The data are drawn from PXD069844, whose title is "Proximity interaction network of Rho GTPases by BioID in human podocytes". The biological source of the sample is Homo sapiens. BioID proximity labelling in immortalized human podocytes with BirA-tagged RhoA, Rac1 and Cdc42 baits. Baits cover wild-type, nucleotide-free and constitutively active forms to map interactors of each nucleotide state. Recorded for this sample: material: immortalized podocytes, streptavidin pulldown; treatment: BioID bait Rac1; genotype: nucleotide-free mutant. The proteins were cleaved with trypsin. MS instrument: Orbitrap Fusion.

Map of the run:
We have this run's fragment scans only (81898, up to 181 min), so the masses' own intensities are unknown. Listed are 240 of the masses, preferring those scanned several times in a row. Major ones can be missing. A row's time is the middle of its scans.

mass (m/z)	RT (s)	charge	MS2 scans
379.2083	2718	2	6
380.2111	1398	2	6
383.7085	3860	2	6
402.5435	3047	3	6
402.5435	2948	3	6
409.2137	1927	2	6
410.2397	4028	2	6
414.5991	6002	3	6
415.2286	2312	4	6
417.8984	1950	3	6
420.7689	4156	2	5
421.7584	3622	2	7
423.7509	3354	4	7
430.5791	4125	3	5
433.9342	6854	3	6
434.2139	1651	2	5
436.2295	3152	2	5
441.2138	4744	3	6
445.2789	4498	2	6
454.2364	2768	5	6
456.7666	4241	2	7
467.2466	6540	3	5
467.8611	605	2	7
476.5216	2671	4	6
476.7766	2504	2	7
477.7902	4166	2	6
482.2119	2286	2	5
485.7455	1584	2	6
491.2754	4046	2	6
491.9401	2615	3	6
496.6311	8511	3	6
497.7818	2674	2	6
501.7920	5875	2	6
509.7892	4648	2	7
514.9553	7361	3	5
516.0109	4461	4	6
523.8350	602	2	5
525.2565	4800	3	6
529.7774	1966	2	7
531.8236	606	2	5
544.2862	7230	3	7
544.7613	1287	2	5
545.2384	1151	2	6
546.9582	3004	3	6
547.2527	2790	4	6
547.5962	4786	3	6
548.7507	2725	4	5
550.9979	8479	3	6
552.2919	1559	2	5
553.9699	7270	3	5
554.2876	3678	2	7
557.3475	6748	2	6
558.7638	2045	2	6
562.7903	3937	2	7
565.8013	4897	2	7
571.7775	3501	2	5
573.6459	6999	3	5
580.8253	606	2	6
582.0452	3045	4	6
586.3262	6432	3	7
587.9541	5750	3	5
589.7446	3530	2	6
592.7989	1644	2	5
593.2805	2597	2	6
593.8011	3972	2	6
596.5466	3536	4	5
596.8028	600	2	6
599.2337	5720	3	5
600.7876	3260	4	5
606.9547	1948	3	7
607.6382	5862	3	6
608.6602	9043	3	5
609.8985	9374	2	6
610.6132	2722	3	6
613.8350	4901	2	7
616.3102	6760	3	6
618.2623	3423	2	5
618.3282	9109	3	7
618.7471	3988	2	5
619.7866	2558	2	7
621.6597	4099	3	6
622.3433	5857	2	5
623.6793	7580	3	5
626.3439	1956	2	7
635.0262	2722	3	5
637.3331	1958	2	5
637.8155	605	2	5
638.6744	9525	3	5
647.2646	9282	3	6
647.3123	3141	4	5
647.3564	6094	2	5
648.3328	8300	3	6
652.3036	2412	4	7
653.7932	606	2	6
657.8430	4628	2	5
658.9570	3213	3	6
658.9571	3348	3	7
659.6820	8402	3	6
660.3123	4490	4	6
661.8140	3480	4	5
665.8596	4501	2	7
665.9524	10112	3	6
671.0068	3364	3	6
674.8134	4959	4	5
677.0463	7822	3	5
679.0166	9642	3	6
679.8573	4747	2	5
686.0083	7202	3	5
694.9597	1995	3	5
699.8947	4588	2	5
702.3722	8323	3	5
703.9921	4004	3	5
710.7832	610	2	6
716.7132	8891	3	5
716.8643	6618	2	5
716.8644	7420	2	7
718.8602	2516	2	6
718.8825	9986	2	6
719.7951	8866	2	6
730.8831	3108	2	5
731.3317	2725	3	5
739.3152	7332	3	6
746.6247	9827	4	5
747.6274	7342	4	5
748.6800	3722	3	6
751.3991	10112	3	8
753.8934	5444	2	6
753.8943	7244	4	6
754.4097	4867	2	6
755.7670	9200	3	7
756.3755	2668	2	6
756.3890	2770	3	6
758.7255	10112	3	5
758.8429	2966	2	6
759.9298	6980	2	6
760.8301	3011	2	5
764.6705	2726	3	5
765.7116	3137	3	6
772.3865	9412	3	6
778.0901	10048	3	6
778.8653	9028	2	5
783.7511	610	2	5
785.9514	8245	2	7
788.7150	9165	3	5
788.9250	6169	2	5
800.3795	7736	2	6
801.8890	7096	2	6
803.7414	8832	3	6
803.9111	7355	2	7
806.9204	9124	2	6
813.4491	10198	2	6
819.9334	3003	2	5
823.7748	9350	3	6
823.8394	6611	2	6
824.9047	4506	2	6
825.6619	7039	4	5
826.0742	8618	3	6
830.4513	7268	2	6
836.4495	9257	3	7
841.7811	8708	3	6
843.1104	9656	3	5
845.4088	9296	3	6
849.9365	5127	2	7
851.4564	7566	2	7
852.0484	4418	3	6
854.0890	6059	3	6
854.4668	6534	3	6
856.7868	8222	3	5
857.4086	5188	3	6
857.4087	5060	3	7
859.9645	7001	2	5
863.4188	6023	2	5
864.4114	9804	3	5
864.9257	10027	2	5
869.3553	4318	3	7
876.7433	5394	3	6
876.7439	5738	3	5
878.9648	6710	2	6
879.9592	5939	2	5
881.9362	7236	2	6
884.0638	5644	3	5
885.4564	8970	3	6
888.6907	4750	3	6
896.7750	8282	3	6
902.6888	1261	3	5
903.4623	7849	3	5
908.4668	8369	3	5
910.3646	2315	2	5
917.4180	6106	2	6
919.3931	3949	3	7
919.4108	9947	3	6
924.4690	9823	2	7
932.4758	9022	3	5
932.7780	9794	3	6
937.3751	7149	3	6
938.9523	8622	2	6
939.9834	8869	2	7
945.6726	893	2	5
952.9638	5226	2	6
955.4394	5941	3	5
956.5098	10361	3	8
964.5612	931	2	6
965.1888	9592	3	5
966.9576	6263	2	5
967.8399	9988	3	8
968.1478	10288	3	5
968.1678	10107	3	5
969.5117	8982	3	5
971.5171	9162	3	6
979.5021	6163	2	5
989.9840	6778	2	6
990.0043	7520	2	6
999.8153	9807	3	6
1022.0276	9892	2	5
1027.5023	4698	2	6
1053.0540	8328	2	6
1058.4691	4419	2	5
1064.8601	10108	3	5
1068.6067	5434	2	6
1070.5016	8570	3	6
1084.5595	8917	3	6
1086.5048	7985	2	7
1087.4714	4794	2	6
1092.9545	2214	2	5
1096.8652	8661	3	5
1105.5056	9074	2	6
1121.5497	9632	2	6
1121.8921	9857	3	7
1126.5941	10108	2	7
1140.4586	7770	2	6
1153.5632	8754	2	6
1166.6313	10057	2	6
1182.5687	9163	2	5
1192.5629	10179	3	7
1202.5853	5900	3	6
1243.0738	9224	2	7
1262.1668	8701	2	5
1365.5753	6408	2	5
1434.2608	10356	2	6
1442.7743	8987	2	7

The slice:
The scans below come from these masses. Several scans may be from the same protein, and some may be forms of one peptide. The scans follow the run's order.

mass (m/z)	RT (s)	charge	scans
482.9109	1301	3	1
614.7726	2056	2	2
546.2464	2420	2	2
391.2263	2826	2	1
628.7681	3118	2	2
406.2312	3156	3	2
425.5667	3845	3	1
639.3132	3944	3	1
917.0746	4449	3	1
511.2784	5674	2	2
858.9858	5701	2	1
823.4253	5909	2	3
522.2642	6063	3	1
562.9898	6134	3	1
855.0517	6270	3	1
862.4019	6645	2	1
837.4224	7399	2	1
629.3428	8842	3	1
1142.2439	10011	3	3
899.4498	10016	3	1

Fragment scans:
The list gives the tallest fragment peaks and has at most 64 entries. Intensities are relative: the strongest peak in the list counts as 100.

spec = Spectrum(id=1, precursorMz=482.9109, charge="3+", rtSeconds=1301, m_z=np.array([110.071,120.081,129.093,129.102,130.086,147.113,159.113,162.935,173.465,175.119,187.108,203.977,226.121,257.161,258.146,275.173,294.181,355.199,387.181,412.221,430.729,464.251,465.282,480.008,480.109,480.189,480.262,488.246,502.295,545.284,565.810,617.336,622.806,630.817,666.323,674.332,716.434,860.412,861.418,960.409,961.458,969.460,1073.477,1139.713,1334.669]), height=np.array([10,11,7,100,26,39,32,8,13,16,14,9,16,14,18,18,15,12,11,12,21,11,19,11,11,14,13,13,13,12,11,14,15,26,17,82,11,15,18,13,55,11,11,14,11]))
Annotation: 147.113 [y1], 275.173 [y2], 502.295 [y4], 617.336 [y5], 860.412 [y7], 961.458 [y8], 545.284 [y9++], 630.817 [y11++], 674.332 [y12++], 187.108 [b2], 129.102 [y1-H2O], 130.086 [y1-NH3], 257.161 [y2-H2O], 258.146 [y2-NH3], 226.121 [b3-H2O], 159.113 [a2]
Match: VSGNKTDQDNIQK (0.99)
From: Rho GTPase-activating protein 5 (ARHGAP5, Q13017)

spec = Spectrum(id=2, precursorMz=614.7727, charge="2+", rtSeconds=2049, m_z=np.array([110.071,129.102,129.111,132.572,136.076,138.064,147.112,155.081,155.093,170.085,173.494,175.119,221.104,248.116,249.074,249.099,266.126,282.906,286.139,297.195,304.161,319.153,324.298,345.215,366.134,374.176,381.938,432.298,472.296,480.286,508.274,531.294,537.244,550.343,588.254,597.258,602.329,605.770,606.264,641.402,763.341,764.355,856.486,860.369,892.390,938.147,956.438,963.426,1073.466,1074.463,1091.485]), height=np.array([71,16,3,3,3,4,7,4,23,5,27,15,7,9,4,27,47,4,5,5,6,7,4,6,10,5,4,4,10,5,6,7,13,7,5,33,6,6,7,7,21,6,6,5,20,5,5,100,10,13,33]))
Annotation: 175.119 [y1], 304.161 [y2], 531.294 [y4], 602.329 [y5], 763.341 [y6], 892.390 [y7], 963.426 [y8], 1091.485 [y9], 266.126 [b2], 1073.466 [y9-H2O], 1074.463 [y9-NH3], 537.244 [y9-H2O++], 248.116 [b2-H2O], 249.099 [b2-NH3], 319.153 [b3-H2O], 605.770 [precursor-H2O++], 606.264 [precursor-NH3++], 110.071 [immonium H]
Match: HQAEC(+58.01)ALNER (0.99)
From: Cytoplasmic protein NCK2 (NCK2, O43639)

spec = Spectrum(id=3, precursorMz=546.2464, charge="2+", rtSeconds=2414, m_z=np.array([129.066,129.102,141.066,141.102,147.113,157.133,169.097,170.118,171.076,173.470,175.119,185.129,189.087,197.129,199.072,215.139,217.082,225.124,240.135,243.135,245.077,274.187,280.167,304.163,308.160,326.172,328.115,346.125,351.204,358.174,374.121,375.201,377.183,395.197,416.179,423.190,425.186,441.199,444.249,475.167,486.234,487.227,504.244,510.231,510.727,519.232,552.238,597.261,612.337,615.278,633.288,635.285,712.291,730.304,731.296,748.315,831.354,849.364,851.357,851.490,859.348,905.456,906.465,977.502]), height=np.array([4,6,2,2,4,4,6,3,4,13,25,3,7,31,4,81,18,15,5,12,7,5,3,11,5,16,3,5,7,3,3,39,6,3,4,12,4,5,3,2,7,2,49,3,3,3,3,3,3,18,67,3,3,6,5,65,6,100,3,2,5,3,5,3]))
Annotation: 175.119 [y1], 304.163 [y2], 375.201 [y3], 504.244 [y4], 633.288 [y5], 748.315 [y6], 849.364 [y7], 425.186 [y7++], 243.135 [b2], 358.174 [y3-NH3], 486.234 [y4-H2O], 615.278 [y5-H2O], 730.304 [y6-H2O], 731.296 [y6-NH3], 831.354 [y7-H2O], 416.179 [y7-H2O++], 225.124 [b2-H2O], 326.172 [b3-H2O], 441.199 [b4-H2O], 215.139 [a2], 189.087 [int. TD-CO], 199.072 [int. TD-H2O], 217.082 [int. TD], 245.077 [int. DE], 328.115 [int. TDE-H2O], 346.125 [int. TDE], 374.121 [int. DEE], 475.167 [int. TDEE]
Match: ELTDEEAER (0.99)
From: Nuclear migration protein nudC (NUDC, Q9Y266)

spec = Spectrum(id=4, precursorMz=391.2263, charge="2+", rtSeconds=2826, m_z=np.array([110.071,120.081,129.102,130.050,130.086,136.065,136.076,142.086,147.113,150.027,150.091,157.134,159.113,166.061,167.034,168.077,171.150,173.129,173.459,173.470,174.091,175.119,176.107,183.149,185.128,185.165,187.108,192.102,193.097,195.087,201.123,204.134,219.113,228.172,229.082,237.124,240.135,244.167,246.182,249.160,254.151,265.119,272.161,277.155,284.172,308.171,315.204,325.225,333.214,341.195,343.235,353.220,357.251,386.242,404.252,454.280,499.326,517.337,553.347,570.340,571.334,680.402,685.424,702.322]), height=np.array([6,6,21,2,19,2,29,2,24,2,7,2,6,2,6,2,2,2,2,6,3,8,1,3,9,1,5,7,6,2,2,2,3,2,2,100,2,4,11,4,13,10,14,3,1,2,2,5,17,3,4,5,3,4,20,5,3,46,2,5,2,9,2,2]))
Annotation: 147.113 [y1], 246.182 [y2], 333.214 [y3], 404.252 [y4], 517.337 [y5], 680.402 [y6], 265.119 [b2], 129.102 [y1-H2O], 130.086 [y1-NH3], 228.172 [y2-H2O], 315.204 [y3-H2O], 386.242 [y4-H2O], 499.326 [y5-H2O], 237.124 [a2], 157.134 [int. LA-CO], 159.113 [int. SV-CO], 185.128 [int. LA], 187.108 [int. SV], 249.160 [int. YL-CO], 254.151 [int. LAS-H2O], 272.161 [int. LAS], 277.155 [int. YL], 136.076 [immonium Y]
Match: TYLASVK (0.99)
From: Myc box-dependent-interacting protein 1 (BIN1, O00499)

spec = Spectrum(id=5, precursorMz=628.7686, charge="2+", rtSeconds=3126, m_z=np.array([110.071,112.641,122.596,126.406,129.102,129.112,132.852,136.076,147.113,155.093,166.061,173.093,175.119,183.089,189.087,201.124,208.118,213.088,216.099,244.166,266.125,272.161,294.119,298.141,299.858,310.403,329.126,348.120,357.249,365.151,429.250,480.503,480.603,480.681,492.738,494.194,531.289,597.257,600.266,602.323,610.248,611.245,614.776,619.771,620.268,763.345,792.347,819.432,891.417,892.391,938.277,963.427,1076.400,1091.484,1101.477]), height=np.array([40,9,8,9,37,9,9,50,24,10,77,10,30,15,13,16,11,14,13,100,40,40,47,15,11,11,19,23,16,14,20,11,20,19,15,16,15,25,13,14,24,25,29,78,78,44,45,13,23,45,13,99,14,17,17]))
Relative to scan 2, this peptide measures about 27.99 Da heavier. The peaks in common include that scan's y1, y4, y5, y6, y7, y8 and y9. Moved by the same mass: scan 2's b2 to 294.119.
Annotation: 175.119 [y1], 531.289 [y4], 602.323 [y5], 763.345 [y6], 892.391 [y7], 963.427 [y8], 1091.484 [y9], 166.061 [b1], 294.119 [b2], 365.151 [b3], 494.194 [b4], 266.125 [a2], 619.771 [precursor-H2O++], 620.268 [precursor-NH3++], 110.071 [immonium H]
Match: (+27.99)-HQAEC(+58.01)ALNER (0.90)
From: Cytoplasmic protein NCK2 (NCK2, O43639)

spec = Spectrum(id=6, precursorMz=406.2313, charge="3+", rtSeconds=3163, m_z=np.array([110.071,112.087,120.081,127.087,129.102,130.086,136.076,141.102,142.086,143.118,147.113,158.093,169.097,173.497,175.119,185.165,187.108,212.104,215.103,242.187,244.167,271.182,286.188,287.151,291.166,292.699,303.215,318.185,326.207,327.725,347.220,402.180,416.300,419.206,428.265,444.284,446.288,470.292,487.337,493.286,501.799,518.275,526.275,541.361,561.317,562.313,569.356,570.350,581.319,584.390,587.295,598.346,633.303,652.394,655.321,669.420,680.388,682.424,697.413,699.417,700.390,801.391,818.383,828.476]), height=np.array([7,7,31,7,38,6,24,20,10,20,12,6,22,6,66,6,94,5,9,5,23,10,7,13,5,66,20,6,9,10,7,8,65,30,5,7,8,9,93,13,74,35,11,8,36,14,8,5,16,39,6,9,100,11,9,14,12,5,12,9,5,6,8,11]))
Annotation: 175.119 [y1], 303.215 [y2], 416.300 [y3], 487.337 [y4], 584.390 [y5], 292.699 [y5++], 699.417 [y6], 428.265 [y7++], 501.799 [y8++], 215.103 [b2], 518.275 [b4], 633.303 [b5], 801.391 [b7], 158.093 [y1-NH3], 286.188 [y2-NH3], 493.286 [y8-NH3++], 187.108 [a2], 141.102 [int. PA-CO], 169.097 [int. PA], 242.187 [int. LK], 419.206 [int. FRD], 112.087 [immonium R-NH3], 120.081 [immonium F]
Match: DVFRDPALKR (0.99)
From: Large ribosomal subunit protein eL27 (RPL27, P61353)

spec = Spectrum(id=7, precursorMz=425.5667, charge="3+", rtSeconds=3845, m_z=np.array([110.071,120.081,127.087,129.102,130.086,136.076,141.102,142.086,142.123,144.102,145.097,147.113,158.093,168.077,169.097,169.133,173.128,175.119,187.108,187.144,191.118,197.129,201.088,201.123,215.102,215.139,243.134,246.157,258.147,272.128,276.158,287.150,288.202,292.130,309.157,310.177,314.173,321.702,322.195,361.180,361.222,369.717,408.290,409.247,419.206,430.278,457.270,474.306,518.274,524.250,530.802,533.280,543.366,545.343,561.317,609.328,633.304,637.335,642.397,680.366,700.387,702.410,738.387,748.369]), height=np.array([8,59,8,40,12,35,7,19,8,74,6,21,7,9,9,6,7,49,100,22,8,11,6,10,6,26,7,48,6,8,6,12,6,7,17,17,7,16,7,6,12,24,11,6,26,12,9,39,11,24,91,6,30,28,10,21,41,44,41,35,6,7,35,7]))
Relative to scan 6, the neutral mass is about 58.01 Da heavier. The peaks in common include that scan's b2, b4, b5 and y1. Moved by the same mass, divided by the ion's charge: that scan's y2 to 361.222, y3 to 474.306, y4 to 545.343, y5 to 642.397, y5++ to 321.702.
Annotation: 175.119 [y1], 361.222 [y2], 474.306 [y3], 545.343 [y4], 642.397 [y5], 321.702 [y5++], 457.270 [y7++], 530.802 [y8++], 215.102 [b2], 518.274 [b4], 633.304 [b5], 158.093 [y1-NH3], 187.108 [a2], 419.206 [int. FRD], 120.081 [immonium F]
Match: DVFRDPALK(+58.01)R (0.75)
From: Large ribosomal subunit protein eL27 (RPL27, P61353), if the peptide is right

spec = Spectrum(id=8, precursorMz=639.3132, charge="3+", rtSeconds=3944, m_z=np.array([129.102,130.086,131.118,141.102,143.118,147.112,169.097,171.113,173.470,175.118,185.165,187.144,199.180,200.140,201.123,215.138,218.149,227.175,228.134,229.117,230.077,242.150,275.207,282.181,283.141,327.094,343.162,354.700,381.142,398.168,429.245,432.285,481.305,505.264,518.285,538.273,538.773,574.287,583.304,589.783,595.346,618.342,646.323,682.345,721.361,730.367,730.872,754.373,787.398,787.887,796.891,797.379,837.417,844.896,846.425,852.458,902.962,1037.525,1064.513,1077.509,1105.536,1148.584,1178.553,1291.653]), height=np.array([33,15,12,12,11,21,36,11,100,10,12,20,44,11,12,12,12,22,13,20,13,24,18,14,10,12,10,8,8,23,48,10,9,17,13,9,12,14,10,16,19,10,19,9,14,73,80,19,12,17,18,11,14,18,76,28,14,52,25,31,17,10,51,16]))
Annotation: 147.112 [y1], 275.207 [y2], 505.264 [y4], 618.342 [y5], 1077.509 [y9], 1178.553 [y10], 589.783 [y10++], 1291.653 [y11], 646.323 [y11++], 730.367 [y13++], 787.398 [y14++], 844.896 [y15++], 228.134 [b3], 343.162 [b4], 129.102 [y1-H2O], 130.086 [y1-NH3], 721.361 [b8-NH3], 200.140 [a3], 282.181 [int. PAI], 283.141 [int. NPA], 398.168 [int. DNPA], 730.872 [y13++ isotope]
Match: GGIDNPAITSDQELDDKK (0.99)
From: Rho GTPase-activating protein 5 (ARHGAP5, Q13017)

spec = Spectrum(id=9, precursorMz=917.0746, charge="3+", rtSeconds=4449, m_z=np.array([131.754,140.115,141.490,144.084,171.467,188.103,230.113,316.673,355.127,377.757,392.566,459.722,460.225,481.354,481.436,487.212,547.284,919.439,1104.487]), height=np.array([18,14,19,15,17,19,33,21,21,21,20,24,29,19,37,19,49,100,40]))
Annotation: 547.284 [y5], 459.722 [y8++], 1104.487 [y10], 230.113 [b2]
Match: TQAFQEQEQGQGQGQGEPC(+58.01)ISSTPR (0.60)
From: Protein phosphatase Slingshot homolog 3 (SSH3, Q8TE77), if the peptide is right

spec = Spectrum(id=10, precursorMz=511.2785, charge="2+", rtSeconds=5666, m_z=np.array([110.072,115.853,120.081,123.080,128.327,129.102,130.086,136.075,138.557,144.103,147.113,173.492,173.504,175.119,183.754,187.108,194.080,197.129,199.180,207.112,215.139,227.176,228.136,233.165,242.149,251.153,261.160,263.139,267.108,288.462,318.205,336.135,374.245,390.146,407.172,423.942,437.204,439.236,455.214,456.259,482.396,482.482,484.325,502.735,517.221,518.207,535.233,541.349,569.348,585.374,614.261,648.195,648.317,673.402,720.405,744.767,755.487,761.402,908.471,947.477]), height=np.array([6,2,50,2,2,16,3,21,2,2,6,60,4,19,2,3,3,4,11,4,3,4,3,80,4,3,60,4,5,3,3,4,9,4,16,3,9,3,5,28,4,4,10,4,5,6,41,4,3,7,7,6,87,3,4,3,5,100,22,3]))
Annotation: 175.119 [y1], 336.135 [y2], 407.172 [y3], 535.233 [y4], 648.317 [y5], 761.402 [y6], 908.471 [y7], 261.160 [b2], 374.245 [b3], 390.146 [y3-NH3], 517.221 [y4-H2O], 518.207 [y4-NH3], 233.165 [a2], 199.180 [int. II-CO], 227.176 [int. II], 242.149 [int. IQ], 120.081 [immonium F]
Match: LFIIQAC(+58.01)R (0.90); alternatively IFIIQAC(+58.01)R (0.10)
From: Caspase-3 (CASP3, P42574) (or a close relative)

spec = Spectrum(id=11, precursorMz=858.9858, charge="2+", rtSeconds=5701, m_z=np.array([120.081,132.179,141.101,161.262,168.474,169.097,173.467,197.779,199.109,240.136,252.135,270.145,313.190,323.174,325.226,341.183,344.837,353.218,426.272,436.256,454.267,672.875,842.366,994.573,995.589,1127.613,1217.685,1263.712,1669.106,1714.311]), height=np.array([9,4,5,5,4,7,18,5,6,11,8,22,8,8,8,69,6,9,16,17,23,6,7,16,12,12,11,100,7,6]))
Annotation: 1263.712 [y11], 454.267 [b4], 994.573 [b9], 436.256 [b4-H2O], 426.272 [a4]
Match: VEKPQLIADPEPKPR (0.60)
From: Zinc finger CCCH domain-containing protein 3 (ZC3H3, Q8IXZ2), if the peptide is right

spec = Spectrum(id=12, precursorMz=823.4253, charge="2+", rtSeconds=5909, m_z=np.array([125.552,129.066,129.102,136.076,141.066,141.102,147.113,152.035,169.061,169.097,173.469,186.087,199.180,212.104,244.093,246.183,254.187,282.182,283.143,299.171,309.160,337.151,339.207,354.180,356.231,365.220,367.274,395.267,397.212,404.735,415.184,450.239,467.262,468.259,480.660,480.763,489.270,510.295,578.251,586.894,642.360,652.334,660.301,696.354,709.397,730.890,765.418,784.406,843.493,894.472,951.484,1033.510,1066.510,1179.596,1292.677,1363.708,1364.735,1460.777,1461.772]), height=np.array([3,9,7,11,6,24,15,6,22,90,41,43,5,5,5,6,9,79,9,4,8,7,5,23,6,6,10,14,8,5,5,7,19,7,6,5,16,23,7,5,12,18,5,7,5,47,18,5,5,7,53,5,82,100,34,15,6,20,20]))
Annotation: 147.113 [y1], 246.183 [y2], 489.270 [y4], 652.334 [y5], 765.418 [y6], 894.472 [y7], 951.484 [y8], 1066.510 [y9], 1179.596 [y10], 1292.677 [y11], 1363.708 [y12], 1460.777 [y13], 730.890 [y13++], 186.087 [b2], 283.143 [b3], 354.180 [b4], 467.262 [b5], 129.102 [y1-H2O], 169.061 [b2-NH3], 337.151 [b4-NH3], 450.239 [b5-NH3], 141.102 [int. PA-CO], 169.097 [int. PA], 244.093 [int. NE], 282.182 [int. PAI], 395.267 [int. PAII], 415.184 [int. IDGE], 510.295 [int. PAIID], 136.076 [immonium Y], 1461.772 [y13 isotope]
Match: GQPAIIDGELYNEVK (0.99)
From: Nuclear migration protein nudC (NUDC, Q9Y266)

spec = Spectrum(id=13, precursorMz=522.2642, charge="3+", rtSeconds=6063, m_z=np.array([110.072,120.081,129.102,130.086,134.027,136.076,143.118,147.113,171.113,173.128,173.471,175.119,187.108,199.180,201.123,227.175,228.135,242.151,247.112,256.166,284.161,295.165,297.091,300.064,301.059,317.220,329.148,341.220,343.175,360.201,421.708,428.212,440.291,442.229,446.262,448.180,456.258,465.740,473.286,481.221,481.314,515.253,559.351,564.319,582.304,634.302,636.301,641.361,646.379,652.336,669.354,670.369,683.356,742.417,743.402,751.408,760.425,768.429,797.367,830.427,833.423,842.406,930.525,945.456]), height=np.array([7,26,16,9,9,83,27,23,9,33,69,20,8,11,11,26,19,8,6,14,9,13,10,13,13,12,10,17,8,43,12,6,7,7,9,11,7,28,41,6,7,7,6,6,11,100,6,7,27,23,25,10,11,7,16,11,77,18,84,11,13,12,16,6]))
Annotation: 175.119 [y1], 360.201 [y3], 473.286 [y4], 634.302 [y5], 797.367 [y6], 228.135 [b2], 341.220 [b3], 440.291 [b4], 669.354 [b6], 768.429 [b7], 343.175 [y3-NH3], 456.258 [y4-NH3], 652.336 [b6-NH3], 751.408 [b7-NH3], 641.361 [a6], 143.118 [int. IG-CO], 171.113 [int. IG], 242.151 [int. QL], 329.148 [int. VDN], 442.229 [int. LVDN], 136.076 [immonium Y]
Match: VQLVDNVYC(+58.01)IGQR (0.99)
From: Cytoplasmic protein NCK2 (NCK2, O43639)

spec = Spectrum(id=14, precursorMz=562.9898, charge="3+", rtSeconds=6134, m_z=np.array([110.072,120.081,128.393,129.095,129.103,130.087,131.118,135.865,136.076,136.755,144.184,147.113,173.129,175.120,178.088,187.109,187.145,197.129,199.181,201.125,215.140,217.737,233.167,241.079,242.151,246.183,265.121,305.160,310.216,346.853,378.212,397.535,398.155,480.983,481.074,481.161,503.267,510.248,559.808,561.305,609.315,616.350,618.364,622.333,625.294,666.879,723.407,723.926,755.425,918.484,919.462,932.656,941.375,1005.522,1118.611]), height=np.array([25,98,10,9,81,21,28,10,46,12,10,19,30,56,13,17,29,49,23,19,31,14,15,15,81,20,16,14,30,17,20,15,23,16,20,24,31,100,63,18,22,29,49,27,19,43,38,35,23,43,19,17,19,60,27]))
Annotation: 175.120 [y1], 618.364 [y6], 755.425 [y7], 378.212 [y7++], 918.484 [y8], 1005.522 [y9], 503.267 [y9++], 1118.611 [y10], 559.808 [y10++], 616.350 [y11++], 666.879 [y12++], 723.407 [y13++], 242.151 [b2], 622.333 [b11++], 110.072 [immonium H], 136.076 [immonium Y]
Match: IQITILSYHSSIGVR (0.99)
From: Rho GTPase-activating protein 5 (ARHGAP5, Q13017)

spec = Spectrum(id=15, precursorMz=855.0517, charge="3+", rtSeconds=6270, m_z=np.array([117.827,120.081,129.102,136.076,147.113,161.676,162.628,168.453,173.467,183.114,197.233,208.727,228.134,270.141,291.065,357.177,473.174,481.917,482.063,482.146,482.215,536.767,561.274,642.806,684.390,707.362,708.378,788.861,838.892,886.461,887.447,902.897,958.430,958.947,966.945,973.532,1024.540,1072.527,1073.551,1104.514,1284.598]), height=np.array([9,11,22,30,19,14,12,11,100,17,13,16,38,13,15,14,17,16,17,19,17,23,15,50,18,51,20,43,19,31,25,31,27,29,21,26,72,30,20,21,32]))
Annotation: 147.113 [y1], 1072.527 [y9], 536.767 [y9++], 1284.598 [y11], 642.806 [y11++], 788.861 [y13++], 902.897 [y15++], 966.945 [y16++], 228.134 [b2], 357.177 [b3], 129.102 [y1-H2O], 958.430 [y16-NH3++], 136.076 [immonium Y]
Match: LNEC(+58.01)LQEVYEPDWPGRDEANK (0.90)
From: Myc box-dependent-interacting protein 1 (BIN1, O00499)

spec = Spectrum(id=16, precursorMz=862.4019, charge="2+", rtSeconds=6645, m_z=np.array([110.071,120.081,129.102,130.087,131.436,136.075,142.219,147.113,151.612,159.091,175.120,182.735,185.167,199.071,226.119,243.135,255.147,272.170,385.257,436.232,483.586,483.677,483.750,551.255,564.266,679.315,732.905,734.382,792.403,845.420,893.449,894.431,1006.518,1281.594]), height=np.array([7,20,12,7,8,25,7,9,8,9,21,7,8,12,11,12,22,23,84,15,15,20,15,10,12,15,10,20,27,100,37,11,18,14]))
Annotation: 175.120 [y1], 436.232 [y3], 551.255 [y4], 679.315 [y5], 792.403 [y6], 893.449 [y7], 1006.518 [y8], 1281.594 [y10], 120.081 [immonium F]
Match: EALENC(+58.01)ITLQDFNR (0.98)
From: Condensin complex subunit 3 (NCAPG, Q9BPX3)

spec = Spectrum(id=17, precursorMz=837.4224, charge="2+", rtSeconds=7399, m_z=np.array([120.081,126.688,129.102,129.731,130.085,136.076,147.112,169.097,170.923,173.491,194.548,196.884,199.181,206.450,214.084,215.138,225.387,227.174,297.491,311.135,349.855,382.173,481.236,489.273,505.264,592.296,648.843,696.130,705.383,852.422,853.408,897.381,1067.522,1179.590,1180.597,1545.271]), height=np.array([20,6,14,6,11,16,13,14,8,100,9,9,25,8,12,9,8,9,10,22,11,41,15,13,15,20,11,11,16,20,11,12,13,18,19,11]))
Annotation: 147.112 [y1], 489.273 [y4], 1179.590 [y10], 214.084 [b2], 311.135 [b3], 382.173 [b4], 129.102 [y1-H2O], 130.085 [y1-NH3], 136.076 [immonium Y], 1180.597 [y10 isotope]
Match: (+27.99)-GQPAIIDGELYNEVK (0.40)
From: Nuclear migration protein nudC (NUDC, Q9Y266), if the peptide is right

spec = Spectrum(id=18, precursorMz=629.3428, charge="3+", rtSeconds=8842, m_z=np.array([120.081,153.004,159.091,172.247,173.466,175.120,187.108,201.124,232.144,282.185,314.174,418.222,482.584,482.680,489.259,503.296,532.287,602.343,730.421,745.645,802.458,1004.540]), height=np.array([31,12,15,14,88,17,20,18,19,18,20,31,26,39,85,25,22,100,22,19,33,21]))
Annotation: 175.120 [y1], 232.144 [y2], 418.222 [y3], 489.259 [y4], 602.343 [y5], 802.458 [y7], 187.108 [b2], 282.185 [b3-H2O], 201.124 [int. SI], 314.174 [int. IAE], 159.091 [immonium W]
Match: VSIAELAQASNSLIAWGR (0.90)
From: DDRGK domain-containing protein 1 (DDRGK1, Q96HY6)

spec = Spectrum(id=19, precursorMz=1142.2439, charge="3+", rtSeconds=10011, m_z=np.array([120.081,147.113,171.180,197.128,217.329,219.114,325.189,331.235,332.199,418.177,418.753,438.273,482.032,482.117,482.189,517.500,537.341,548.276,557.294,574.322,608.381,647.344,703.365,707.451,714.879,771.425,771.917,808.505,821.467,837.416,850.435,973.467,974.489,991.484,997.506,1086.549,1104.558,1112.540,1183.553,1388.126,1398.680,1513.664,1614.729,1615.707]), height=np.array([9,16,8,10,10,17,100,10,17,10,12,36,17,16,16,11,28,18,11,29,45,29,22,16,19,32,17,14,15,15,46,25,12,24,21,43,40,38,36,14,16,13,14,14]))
Annotation: 147.113 [y1], 331.235 [y3], 574.322 [y5], 703.365 [y6], 850.435 [y7], 997.506 [y8], 1112.540 [y9], 1183.553 [y10], 1398.680 [y12], 1513.664 [y13], 1614.729 [y14], 219.114 [b2], 332.199 [b3], 548.276 [b5], 647.344 [b6], 991.484 [b9], 1104.558 [b10], 557.294 [y5-NH3], 973.467 [b9-H2O], 1086.549 [b10-H2O], 197.128 [int. PV], 325.189 [int. PVQ], 438.273 [int. IPVQ], 537.341 [int. PVQLV], 608.381 [int. PVQLVA], 120.081 [immonium F]
Match: AFLSEVQDTIPVQLVAVTDSQADFFENEAIK (0.99)
From: Rho GTPase-activating protein 5 (ARHGAP5, Q13017)

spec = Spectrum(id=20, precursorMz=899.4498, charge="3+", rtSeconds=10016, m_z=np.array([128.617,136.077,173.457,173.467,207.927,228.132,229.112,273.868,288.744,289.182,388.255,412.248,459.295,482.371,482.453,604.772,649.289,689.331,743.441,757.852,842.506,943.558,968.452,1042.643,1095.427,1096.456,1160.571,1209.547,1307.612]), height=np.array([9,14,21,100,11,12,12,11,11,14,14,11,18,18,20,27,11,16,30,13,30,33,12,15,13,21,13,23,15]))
Annotation: 388.255 [y4], 459.295 [y5], 743.441 [y8], 842.506 [y9], 943.558 [y10], 1042.643 [y11], 1095.427 [b9], 604.772 [b10++], 1307.612 [b11], 968.452 [b17-H2O++]
Match: (-17.03)-QFDQDHNINLVSMEVTVNAVAGALK (0.90)
From: Rho GTPase-activating protein 5 (ARHGAP5, Q13017)

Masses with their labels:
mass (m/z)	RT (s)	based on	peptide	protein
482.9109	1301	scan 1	VSGNKTDQDNIQK	ARHGAP5
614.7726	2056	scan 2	HQAEC(+58.01)ALNER	NCK2
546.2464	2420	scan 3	ELTDEEAER	NUDC
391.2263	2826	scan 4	TYLASVK	BIN1
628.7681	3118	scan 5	(+27.99)-HQAEC(+58.01)ALNER	NCK2
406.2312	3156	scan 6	DVFRDPALKR	RPL27
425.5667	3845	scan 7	DVFRDPALK(+58.01)R (uncertain)	RPL27, if the peptide is right
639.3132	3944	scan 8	GGIDNPAITSDQELDDKK	ARHGAP5
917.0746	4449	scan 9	TQAFQEQEQGQGQGQGEPC(+58.01)ISSTPR (uncertain)	SSH3, if the peptide is right
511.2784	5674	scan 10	LFIIQAC(+58.01)R	CASP3 (or a close relative)
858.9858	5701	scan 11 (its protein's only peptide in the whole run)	VEKPQLIADPEPKPR (uncertain)	ZC3H3, if the peptide is right (rests on one peptide)
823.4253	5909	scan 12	GQPAIIDGELYNEVK	NUDC
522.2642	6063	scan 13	VQLVDNVYC(+58.01)IGQR	NCK2
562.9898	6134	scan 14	IQITILSYHSSIGVR	ARHGAP5
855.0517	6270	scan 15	LNEC(+58.01)LQEVYEPDWPGRDEANK	BIN1
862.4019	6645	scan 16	EALENC(+58.01)ITLQDFNR	NCAPG
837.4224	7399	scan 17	(+27.99)-GQPAIIDGELYNEVK (only a guess)	NUDC, if the peptide is right
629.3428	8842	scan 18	VSIAELAQASNSLIAWGR	DDRGK1
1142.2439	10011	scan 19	AFLSEVQDTIPVQLVAVTDSQADFFENEAIK	ARHGAP5
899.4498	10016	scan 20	(-17.03)-QFDQDHNINLVSMEVTVNAVAGALK	ARHGAP5

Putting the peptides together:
- Scans 1, 8, 14, 19 and 20: 5 peptides of Rho GTPase-activating protein 5 (ARHGAP5, Q13017). These scans cover residues 829-843, 868-898, 1209-1226 and 1298-1335 of its 1502 residues.
- Scans 2, 5 and 13: 2 peptides of Cytoplasmic protein NCK2 (NCK2, O43639). These scans cover residues 293-302 and 335-347 of its 380 residues.
- Scans 3 and 12: 2 peptides of Nuclear migration protein nudC (NUDC, Q9Y266). These scans cover residues 106-114 and 213-227 of its 331 residues. Scan 17 may belong here too.
- Scans 4 and 15: 2 peptides of Myc box-dependent-interacting protein 1 (BIN1, O00499). These scans cover residues 67-73 and 82-102 of its 593 residues.